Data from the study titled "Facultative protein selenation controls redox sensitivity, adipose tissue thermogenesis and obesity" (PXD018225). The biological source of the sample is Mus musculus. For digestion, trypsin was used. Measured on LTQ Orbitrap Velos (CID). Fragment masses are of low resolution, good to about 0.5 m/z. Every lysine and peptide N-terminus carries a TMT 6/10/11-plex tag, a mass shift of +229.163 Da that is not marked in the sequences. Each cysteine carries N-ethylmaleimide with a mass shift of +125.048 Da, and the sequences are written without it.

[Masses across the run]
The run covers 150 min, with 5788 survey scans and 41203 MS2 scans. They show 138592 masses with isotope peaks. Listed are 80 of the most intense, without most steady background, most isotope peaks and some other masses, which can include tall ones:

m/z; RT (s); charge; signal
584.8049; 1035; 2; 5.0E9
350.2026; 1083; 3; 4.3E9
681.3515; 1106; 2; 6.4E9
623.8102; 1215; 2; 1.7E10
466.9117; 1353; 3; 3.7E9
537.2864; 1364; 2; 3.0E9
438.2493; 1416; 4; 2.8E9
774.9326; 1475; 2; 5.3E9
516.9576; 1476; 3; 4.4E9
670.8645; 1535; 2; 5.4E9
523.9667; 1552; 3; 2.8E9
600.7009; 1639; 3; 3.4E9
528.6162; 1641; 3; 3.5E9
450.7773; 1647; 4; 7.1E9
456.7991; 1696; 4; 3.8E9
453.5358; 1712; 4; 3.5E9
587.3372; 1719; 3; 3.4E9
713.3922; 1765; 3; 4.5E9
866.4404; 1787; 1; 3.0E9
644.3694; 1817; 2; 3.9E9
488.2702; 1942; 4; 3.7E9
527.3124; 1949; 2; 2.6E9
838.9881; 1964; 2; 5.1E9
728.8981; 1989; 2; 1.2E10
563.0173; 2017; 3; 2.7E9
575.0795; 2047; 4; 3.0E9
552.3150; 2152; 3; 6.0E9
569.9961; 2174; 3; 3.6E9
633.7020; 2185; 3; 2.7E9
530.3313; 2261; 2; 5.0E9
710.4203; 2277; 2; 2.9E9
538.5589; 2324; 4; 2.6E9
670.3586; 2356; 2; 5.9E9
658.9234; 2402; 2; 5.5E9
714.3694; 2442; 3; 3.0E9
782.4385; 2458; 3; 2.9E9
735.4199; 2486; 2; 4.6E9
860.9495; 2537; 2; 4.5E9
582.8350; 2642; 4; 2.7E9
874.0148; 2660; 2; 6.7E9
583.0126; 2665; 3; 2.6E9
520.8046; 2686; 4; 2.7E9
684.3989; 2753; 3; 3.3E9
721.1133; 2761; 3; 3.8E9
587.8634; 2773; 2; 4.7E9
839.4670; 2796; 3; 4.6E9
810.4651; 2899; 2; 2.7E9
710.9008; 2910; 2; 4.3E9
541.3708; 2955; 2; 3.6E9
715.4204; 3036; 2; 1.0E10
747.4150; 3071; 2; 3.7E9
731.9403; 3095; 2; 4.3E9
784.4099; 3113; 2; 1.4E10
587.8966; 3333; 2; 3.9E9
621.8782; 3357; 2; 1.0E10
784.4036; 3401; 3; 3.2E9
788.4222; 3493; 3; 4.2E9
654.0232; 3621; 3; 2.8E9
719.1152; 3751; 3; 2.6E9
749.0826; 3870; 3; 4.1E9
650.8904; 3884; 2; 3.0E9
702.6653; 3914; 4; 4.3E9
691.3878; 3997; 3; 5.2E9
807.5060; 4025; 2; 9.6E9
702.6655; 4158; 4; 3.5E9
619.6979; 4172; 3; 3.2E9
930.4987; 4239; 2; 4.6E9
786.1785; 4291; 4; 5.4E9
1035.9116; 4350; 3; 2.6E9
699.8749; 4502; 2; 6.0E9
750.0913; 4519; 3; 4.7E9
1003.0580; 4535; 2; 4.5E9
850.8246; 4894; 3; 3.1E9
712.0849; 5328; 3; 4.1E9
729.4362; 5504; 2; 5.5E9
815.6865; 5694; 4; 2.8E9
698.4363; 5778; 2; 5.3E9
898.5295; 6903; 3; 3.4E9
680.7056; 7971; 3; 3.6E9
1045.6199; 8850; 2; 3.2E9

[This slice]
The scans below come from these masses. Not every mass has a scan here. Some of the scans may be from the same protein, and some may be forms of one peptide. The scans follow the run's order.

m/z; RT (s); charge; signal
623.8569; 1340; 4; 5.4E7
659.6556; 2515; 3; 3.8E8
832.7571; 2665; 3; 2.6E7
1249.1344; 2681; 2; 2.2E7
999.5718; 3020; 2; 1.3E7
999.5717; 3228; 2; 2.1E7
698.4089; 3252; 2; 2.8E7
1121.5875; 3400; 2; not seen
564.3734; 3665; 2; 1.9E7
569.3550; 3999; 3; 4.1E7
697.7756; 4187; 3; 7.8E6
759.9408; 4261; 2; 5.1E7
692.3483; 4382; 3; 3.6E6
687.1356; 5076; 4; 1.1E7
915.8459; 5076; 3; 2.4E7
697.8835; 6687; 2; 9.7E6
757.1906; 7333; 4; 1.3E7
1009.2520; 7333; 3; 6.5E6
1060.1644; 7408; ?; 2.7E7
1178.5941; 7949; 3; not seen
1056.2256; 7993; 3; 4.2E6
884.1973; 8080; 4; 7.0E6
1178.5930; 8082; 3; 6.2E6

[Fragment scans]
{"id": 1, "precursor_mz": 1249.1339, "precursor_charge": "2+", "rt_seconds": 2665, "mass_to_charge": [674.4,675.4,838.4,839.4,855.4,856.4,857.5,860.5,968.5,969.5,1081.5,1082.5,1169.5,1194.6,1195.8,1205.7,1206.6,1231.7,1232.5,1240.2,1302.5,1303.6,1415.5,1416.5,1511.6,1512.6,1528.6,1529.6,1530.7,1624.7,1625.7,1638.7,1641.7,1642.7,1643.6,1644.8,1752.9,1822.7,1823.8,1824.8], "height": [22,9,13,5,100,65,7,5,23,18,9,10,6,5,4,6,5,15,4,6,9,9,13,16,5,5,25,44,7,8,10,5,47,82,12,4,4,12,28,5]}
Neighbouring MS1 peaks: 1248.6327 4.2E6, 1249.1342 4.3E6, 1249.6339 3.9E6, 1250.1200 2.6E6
What it could be:
  NTNDANSCQIIIPQNQVNR isolated at M+1, probability 0.40
  NTNDAN[+0.9840]SCQIIIPQNQVNR, probability 0.15
  NTNDANSCQ[+0.9840]IIIPQNQVNR, probability 0.10
  NTNDANSCQIIIPQN[+0.9840]QVNR, probability 0.10
  none of these, probability 0.25
The extra dalton could be deamidation or an isotope peak.
From: Rab GDP dissociation inhibitor beta (Gdi2, Q61598) (or a close relative), if the peptide is right
Explained peaks (first sequence):
674.4,b_4
675.4,b_4 M+1
838.4,y_7-NH3
839.4,y_7-NH3 M+1
855.4,y_7
856.4,y_7 M+1
968.5,y_8
969.5,y_8 M+1
1081.5,y_9
1194.6,y_10
1302.5,b_9
1303.6,b_9 M+1
1415.5,b_10
1511.6,b_11-NH3
1512.6,b_11-NH3 M+1
1528.6,b_11
1624.7,b_12-NH3
1625.7,b_12-NH3 M+1
1641.7,b_12
1822.7,y_15

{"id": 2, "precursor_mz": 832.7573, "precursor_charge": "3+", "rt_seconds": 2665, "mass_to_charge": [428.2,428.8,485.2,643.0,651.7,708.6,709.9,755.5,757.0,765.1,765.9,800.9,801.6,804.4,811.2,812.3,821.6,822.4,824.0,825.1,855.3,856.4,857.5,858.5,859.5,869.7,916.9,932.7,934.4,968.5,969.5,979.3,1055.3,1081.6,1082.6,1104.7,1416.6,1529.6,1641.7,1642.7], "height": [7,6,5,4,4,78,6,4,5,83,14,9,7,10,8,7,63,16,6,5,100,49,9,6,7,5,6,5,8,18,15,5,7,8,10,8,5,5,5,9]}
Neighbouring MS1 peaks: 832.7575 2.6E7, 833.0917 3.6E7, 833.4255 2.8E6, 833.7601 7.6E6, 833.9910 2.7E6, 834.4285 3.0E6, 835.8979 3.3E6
What it could be:
  NTNDANSCQIIIPQNQVNR, probability 0.90
From: Rab GDP dissociation inhibitor beta (Gdi2, Q61598) (or a close relative)
Explained peaks:
643.0,b_9-H2O++
651.7,b_9++
708.6,b_10++
765.1,b_11++
821.6,b_12++
855.3,y_7
856.4,y_7 M+1
859.5,b_6
934.4,b_14++
968.5,y_8
1055.3,b_16++
1081.6,y_9
1104.7,b_17++
1641.7,b_12

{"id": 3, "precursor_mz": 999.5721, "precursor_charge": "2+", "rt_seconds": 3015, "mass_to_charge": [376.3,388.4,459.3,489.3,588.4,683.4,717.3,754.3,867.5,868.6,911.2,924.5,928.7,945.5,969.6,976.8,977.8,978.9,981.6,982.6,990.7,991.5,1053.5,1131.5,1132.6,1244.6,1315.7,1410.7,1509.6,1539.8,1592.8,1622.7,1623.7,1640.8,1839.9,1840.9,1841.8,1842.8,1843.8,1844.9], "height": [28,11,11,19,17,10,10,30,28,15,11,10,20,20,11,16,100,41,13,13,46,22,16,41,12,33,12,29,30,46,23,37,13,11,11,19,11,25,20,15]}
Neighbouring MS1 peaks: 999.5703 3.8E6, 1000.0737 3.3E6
What it could be:
  ASAE[-18.0106]LALGENNEVLK, probability 0.85
  none of these, probability 0.15
From: Aspartate aminotransferase, mitochondrial (Got2, P05202)
Explained peaks:
376.3,y_1
388.4,b_2
459.3,b_3
489.3,y_2
588.4,y_3
683.4,b_5
717.3,y_4
754.3,b_6
867.5,b_7
868.6,b_7 M+1
924.5,b_8
945.5,y_6
990.7,precursor-H2O++
1053.5,b_9
1131.5,y_8
1132.6,y_8 M+1
1244.6,y_9
1315.7,y_10
1410.7,b_12
1509.6,b_13
1539.8,y_12
1592.8,y_13-H2O
1622.7,b_14
1623.7,b_14 M+1

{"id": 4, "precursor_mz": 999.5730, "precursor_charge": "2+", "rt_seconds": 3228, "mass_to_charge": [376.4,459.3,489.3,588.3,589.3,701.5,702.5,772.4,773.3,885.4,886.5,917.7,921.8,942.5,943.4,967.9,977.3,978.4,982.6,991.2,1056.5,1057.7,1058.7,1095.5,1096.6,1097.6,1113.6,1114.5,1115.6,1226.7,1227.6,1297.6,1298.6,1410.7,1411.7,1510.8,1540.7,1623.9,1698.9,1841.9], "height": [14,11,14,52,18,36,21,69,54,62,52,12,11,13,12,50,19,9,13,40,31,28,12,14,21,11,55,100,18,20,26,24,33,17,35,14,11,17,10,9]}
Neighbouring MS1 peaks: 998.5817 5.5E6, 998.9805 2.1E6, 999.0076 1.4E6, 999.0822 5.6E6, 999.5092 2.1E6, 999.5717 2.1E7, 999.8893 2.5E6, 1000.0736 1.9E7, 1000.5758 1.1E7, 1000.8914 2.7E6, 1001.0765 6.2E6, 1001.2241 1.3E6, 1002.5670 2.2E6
What it could be:
  ASAELALGENNE[-18.0106]VLK, probability 0.40
  ASAELALGE[-18.0106]NNEVLK, probability 0.40
  none of these, probability 0.20
Positional isomers that this scan does not fully resolve.
From: Aspartate aminotransferase, mitochondrial (Got2, P05202)
Explained peaks (first sequence):
376.4,y_1
459.3,b_3
489.3,y_2
588.3,b_4 or y_3
701.5,b_5
702.5,b_5 M+1
772.4,b_6
885.4,b_7
942.5,b_8
1056.5,y_7
1095.5,y_8-H2O
1096.6,y_8-NH3
1097.6,y_8-NH3 M+1
1113.6,y_8
1226.7,y_9
1297.6,y_10
1410.7,y_11

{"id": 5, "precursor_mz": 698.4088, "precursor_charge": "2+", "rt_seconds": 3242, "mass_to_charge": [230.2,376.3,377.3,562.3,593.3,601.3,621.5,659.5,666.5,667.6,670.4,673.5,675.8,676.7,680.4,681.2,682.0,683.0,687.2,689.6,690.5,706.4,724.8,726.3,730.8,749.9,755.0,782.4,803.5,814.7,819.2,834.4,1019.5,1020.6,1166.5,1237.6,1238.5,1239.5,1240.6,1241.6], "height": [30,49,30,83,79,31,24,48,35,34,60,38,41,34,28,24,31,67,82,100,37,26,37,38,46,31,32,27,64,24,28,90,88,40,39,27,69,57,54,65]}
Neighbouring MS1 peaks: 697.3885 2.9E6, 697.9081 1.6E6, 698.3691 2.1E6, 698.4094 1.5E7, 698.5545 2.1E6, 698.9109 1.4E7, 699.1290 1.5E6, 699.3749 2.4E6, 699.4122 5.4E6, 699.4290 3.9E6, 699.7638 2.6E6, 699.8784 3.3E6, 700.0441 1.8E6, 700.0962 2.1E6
What it could be:
  FSELQWK, probability 0.99
From: Protein O-mannosyl-transferase 1 (Pomt1, Q8R2R1)
Explained peaks:
376.3,y_1
562.3,y_2
593.3,b_3
689.6,precursor-H2O++
706.4,b_4
803.5,y_4
834.4,b_5
1019.5,y_6

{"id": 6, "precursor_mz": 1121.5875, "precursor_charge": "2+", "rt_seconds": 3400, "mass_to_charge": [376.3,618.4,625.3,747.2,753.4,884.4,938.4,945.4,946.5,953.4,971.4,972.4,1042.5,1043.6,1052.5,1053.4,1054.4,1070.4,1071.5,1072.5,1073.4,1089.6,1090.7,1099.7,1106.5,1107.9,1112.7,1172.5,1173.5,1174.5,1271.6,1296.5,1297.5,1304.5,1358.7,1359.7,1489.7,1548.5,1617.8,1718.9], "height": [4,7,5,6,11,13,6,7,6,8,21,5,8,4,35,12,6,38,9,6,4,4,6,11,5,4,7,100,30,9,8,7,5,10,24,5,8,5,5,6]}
What it could be:
  YMTQMSVPEQAELEK, probability 0.99
From: Pericentriolar material 1 protein (Pcm1, Q9R0L6)
Explained peaks:
376.3,y_1
618.4,y_3
625.3,b_3
747.2,y_4
753.4,b_4
884.4,b_5
946.5,y_6
953.4,b_6-H2O
971.4,b_6
972.4,b_6 M+1
1042.5,a_7
1052.5,b_7-H2O
1070.4,b_7
1071.5,b_7 M+1
1112.7,precursor-H2O++
1172.5,y_8
1173.5,y_8 M+1
1271.6,y_9
1296.5,b_9
1297.5,b_9 M+1
1358.7,y_10
1359.7,y_10 M+1
1489.7,y_11
1617.8,y_12
1718.9,y_13

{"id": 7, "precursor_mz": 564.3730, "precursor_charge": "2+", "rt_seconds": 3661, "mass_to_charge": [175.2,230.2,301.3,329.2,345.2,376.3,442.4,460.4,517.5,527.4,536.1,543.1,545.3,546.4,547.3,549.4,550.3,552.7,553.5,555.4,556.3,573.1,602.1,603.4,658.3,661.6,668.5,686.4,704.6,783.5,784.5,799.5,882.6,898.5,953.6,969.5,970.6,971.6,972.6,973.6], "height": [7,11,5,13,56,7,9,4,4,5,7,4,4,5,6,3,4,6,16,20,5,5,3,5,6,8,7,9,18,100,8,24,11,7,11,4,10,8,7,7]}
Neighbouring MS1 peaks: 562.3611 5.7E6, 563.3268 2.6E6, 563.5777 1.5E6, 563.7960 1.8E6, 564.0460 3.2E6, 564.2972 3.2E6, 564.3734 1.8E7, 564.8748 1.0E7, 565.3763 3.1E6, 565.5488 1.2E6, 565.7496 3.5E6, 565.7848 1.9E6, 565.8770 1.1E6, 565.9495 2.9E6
What it could be:
  VILLDVAR, probability 0.99
From: Rab3 GTPase-activating protein non-catalytic subunit (Rab3gap2, Q8BMG7)
Explained peaks:
175.2,y_1
301.3,a_1
329.2,b_1
345.2,y_3
442.4,b_2
527.4,a_3
686.4,y_6
783.5,b_5
784.5,b_5 M+1
799.5,y_7
882.6,b_6
953.6,b_7

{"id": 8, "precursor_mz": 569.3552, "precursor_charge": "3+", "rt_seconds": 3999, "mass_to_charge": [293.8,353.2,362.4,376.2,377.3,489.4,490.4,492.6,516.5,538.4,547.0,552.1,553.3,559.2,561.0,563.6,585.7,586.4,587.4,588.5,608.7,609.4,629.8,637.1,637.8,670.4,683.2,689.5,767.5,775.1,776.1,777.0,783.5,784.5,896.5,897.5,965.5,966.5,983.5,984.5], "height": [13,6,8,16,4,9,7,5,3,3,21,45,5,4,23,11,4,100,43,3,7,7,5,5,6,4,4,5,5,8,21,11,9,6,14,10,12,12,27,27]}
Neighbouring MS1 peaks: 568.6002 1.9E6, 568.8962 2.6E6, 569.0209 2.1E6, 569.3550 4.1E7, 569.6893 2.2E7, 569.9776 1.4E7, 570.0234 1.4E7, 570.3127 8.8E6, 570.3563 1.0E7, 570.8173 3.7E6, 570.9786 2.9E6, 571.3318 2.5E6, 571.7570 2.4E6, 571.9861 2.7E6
What it could be:
  VICILSHPIK, probability 0.99
From: Rab GDP dissociation inhibitor beta (Gdi2, Q61598)
Explained peaks:
293.8,y_3++
376.2,y_1
377.3,y_1 M+1
489.4,y_2
552.1,b_7-H2O++
561.0,b_7++
563.6,precursor-H2O+++
586.4,y_3
587.4,y_3 M+1
609.4,b_8++
670.4,b_3
689.5,y_9++
783.5,b_4
784.5,b_4 M+1
896.5,b_5
965.5,b_6-H2O
983.5,b_6

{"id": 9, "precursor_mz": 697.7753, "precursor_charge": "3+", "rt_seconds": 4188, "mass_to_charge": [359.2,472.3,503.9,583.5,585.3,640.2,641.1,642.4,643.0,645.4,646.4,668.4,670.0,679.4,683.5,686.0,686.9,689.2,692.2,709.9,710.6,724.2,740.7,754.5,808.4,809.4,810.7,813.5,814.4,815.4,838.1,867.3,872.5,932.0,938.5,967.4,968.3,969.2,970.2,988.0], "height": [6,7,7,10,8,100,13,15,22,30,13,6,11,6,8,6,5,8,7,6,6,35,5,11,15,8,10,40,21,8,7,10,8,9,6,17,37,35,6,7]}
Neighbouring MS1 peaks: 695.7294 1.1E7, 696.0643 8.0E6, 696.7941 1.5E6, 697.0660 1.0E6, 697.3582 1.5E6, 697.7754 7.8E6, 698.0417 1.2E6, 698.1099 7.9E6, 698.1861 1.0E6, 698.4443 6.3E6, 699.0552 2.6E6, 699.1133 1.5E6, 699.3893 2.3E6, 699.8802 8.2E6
What it could be:
  ELILDIKYPATK, probability 0.99
From: Rab3 GTPase-activating protein non-catalytic subunit (Rab3gap2, Q8BMG7)
Explained peaks:
472.3,b_2
583.5,y_6++
585.3,b_3
640.2,y_7++
642.4,b_7++
645.4,y_4
646.4,y_4 M+1
724.2,b_8++
808.4,y_5
809.4,y_5 M+1
810.7,y_10++
813.5,b_5
814.4,b_5 M+1
867.3,y_11++

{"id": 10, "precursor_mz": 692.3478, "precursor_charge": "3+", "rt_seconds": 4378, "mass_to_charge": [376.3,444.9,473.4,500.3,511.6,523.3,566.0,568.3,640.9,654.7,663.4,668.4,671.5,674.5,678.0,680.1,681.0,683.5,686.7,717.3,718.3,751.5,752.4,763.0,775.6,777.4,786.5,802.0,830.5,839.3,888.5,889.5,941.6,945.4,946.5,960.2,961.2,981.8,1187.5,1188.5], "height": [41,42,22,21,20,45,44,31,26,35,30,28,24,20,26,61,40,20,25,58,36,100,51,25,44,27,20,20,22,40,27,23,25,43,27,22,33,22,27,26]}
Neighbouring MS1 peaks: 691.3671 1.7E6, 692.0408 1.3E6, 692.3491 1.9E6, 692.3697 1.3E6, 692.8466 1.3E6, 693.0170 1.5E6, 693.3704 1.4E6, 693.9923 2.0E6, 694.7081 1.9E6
What it could be:
  WWDLDNQHCFK, probability 0.99
From: WD repeat-containing protein 3 (Wdr3, Q8BHB4)
Explained peaks:
376.3,y_1
444.9,y_4++
473.4,b_5++
523.3,y_2
566.0,y_6++
680.1,y_8++
686.7,precursor-H2O+++
717.3,b_3
751.5,y_3
752.4,y_3 M+1
830.5,y_10++ or b_4
888.5,y_4
945.4,b_5
946.5,b_5 M+1
1187.5,b_7

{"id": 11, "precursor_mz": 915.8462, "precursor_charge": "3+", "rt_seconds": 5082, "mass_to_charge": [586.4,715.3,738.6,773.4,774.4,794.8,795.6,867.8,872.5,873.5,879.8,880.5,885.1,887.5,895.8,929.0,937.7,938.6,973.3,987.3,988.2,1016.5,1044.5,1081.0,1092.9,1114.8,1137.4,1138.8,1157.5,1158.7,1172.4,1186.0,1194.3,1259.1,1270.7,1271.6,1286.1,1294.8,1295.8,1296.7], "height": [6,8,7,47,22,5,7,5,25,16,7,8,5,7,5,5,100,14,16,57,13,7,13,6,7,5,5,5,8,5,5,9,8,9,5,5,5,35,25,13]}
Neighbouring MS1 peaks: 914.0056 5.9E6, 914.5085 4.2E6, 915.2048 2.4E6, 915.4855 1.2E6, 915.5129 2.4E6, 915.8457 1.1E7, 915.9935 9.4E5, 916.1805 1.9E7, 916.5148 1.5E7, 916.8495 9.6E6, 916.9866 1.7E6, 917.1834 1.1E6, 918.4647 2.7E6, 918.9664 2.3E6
What it could be:
  ENLEEEAIIMKDVPNWK, probability 0.99
From: NADH dehydrogenase [ubiquinone] 1 alpha subcomplex subunit 13 (Ndufa13, Q9ERS2)
Explained peaks:
586.4,b_3
715.3,b_4
738.6,y_8++
773.4,y_4
774.4,y_4 M+1
794.8,y_9++
872.5,y_5
873.5,y_5 M+1
887.5,y_11++
937.7,b_12++
973.3,b_6
987.3,b_13++ or y_6
1044.5,b_7
1137.4,y_15++
1157.5,b_8
1158.7,b_8 M+1
1194.3,y_16++
1270.7,b_9
1271.6,b_9 M+1

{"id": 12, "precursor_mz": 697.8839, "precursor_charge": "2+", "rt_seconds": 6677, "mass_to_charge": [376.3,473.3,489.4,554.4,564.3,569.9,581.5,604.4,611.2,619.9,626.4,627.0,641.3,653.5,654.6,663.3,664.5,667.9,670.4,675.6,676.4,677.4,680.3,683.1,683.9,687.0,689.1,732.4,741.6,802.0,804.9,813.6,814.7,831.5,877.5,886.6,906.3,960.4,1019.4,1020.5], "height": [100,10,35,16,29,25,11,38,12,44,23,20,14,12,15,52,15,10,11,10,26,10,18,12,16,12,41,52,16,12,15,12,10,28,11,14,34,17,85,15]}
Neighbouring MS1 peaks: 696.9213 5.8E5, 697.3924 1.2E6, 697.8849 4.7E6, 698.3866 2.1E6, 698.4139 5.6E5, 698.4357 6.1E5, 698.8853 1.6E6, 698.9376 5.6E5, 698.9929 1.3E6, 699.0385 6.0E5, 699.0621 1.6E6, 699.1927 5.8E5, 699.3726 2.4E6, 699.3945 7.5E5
What it could be:
  SGDSSQDLK, probability 0.35
  none of these, probability 0.65
From: WD repeat-containing protein 81 (Wdr81, Q5ND34), if the peptide is right
Explained peaks:
376.3,y_1
489.4,y_2
604.4,y_3
663.3,b_5
664.5,b_5 M+1
689.1,precursor-H2O++
732.4,y_4
906.3,b_7
1019.4,b_8
1020.5,b_8 M+1

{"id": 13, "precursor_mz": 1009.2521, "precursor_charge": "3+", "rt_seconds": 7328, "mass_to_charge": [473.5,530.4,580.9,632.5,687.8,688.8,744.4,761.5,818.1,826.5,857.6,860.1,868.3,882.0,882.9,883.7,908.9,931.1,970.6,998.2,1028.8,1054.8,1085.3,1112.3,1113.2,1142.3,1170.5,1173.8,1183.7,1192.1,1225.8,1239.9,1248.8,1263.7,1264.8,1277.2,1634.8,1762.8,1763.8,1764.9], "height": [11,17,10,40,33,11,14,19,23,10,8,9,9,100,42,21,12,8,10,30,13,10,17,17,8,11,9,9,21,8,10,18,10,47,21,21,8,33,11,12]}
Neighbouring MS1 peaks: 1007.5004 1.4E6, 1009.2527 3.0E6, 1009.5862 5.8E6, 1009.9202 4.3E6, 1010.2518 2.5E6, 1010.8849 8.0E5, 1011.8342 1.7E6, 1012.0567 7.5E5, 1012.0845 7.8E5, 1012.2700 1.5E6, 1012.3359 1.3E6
What it could be:
  TCEKDVDFIQPPVLLTLGPK, probability 0.99
From: Progranulin (Grn, P28798)
Explained peaks:
473.5,y_2
530.4,y_3
580.9,b_5++
632.5,y_10++
687.8,b_7++
744.4,y_5
761.5,b_8++
826.5,y_13++
857.6,y_6
882.0,b_10++
970.6,y_7
1028.8,b_13++
1085.3,b_14++
1192.1,b_16++
1239.9,b_17-H2O++
1248.8,b_17++
1263.7,y_10
1264.8,y_10 M+1
1277.2,b_18++
1634.8,b_9
1762.8,b_10
1763.8,b_10 M+1

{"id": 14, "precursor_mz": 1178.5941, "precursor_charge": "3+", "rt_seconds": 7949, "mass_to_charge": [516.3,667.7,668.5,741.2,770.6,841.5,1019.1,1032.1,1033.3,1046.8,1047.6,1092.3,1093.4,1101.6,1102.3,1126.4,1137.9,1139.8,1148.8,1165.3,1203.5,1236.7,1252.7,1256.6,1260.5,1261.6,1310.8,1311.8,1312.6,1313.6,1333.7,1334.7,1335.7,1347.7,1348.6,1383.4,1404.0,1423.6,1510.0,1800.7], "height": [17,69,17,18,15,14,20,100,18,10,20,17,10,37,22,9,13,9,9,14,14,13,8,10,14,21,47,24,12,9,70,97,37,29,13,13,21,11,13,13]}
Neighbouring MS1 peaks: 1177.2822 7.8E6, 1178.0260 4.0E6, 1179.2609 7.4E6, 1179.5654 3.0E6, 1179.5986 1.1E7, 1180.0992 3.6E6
What it could be:
  NTAPAGYQCPSCNGPIFPPANLAGPVASALR, probability 0.90
From: Zinc finger protein-like 1 (Zfpl1, Q9DB43)
Explained peaks:
516.3,b_3
667.7,y_14++
741.2,y_15++ or b_6
770.6,y_8
841.5,y_9
1137.9,y_22++
1139.8,y_12
1236.7,y_13
1260.5,b_9
1333.7,y_14
1510.0,y_28++

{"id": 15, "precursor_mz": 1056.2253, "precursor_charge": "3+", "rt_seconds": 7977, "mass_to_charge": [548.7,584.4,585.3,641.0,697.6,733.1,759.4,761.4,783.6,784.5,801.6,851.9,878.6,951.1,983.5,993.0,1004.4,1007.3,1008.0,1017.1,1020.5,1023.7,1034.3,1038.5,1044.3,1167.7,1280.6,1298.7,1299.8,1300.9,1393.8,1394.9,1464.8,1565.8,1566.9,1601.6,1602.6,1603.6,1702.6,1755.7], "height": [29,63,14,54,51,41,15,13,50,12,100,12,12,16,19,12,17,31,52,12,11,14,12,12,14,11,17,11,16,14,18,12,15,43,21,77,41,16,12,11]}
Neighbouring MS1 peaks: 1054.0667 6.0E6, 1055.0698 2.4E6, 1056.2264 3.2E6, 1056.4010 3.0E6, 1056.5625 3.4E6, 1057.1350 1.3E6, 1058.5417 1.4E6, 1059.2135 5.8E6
What it could be:
  LPLTEAELALIATPPEDSDMASLQQQR, probability 0.90
From: Perilipin-3 (Plin3, Q9DBG5)
Explained peaks:
548.7,b_8++
584.4,b_9++
641.0,b_10++
697.6,b_11++
733.1,b_12++
759.4,y_6
783.6,b_13++
801.6,y_14++
851.9,y_15++
878.6,y_16-H2O++
983.5,b_7
1167.7,b_9
1280.6,b_10
1298.7,y_24-H2O++
1393.8,b_11
1394.9,b_11 M+1
1464.8,b_12
1565.8,b_13
1566.9,b_13 M+1
1601.6,y_14
1602.6,y_14 M+1
1702.6,y_15

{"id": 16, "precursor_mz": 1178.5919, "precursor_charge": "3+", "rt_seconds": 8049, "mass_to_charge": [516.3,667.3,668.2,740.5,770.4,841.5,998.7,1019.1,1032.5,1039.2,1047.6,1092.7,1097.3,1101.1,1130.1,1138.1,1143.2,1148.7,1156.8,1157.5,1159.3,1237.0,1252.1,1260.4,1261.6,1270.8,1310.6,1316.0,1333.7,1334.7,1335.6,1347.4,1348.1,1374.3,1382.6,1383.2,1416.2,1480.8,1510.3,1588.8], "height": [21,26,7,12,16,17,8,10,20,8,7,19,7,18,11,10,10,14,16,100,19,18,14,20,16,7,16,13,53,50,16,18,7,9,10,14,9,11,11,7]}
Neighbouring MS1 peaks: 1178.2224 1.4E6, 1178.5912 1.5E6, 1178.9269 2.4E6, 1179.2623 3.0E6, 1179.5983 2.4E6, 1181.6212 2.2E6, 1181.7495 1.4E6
The same precursor as scan 14, but 2 min later. Shared peaks include scan 14's b_3, b_9, y_8, y_9, y_14 and y_22++.
What it could be:
  NTAPAGYQCPSCNGPIFPPANLAGPVASALR, probability 0.90
From: Zinc finger protein-like 1 (Zfpl1, Q9DB43)
Explained peaks:
516.3,b_3
667.3,b_5-NH3 or y_14++
770.4,y_8
841.5,y_9
1032.5,b_8
1101.1,b_17++
1138.1,y_22++
1252.1,y_23++
1260.4,b_9
1261.6,b_9 M+1
1316.0,y_24++
1333.7,y_14
1334.7,y_14 M+1
1347.4,b_22++
1382.6,b_23++
1480.8,y_15

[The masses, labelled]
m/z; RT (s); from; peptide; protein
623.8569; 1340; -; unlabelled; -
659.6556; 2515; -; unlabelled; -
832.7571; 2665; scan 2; NTNDANSCQIIIPQNQVNR; Gdi2 (or a close relative)
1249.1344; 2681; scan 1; NTNDANSCQIIIPQNQVNR isolated at M+1 (only a guess); Gdi2 (or a close relative), if the peptide is right
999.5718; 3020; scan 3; ASAE[-18.0106]LALGENNEVLK; Got2
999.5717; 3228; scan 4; ASAELALGENNE[-18.0106]VLK (site uncertain); Got2
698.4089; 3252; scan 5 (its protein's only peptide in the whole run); FSELQWK; Pomt1 (rests on one peptide)
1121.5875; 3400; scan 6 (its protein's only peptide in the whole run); YMTQMSVPEQAELEK; Pcm1 (rests on one peptide)
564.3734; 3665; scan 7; VILLDVAR; Rab3gap2
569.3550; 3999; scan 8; VICILSHPIK; Gdi2
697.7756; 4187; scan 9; ELILDIKYPATK; Rab3gap2
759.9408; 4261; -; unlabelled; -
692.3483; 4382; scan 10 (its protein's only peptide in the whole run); WWDLDNQHCFK; Wdr3 (rests on one peptide)
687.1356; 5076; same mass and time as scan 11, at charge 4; ENLEEEAIIMKDVPNWK; Ndufa13
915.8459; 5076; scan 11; ENLEEEAIIMKDVPNWK; Ndufa13
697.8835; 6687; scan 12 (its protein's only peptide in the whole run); SGDSSQDLK (only a guess); Wdr81, if the peptide is right (rests on one peptide)
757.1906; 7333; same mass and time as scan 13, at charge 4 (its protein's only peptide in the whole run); TCEKDVDFIQPPVLLTLGPK; Grn (rests on one peptide)
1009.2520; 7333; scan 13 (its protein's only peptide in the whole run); TCEKDVDFIQPPVLLTLGPK; Grn (rests on one peptide)
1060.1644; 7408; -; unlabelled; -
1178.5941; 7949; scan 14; NTAPAGYQCPSCNGPIFPPANLAGPVASALR; Zfpl1
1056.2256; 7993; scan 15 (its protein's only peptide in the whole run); LPLTEAELALIATPPEDSDMASLQQQR; Plin3 (rests on one peptide)
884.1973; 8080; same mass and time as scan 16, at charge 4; NTAPAGYQCPSCNGPIFPPANLAGPVASALR; Zfpl1
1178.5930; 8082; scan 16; NTAPAGYQCPSCNGPIFPPANLAGPVASALR; Zfpl1

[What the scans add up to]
- Scans 2 and 8: 2 peptides of Rab GDP dissociation inhibitor beta (Gdi2, Q61598). These scans cover residues 300-328 of its 445 residues. 1 of the peptides could also come from a close relative. Scan 1 may belong here too.
- Scans 7 and 9: 2 peptides of Rab3 GTPase-activating protein non-catalytic subunit (Rab3gap2, Q8BMG7). These scans cover residues 406-413 and 578-589 of its 1366 residues.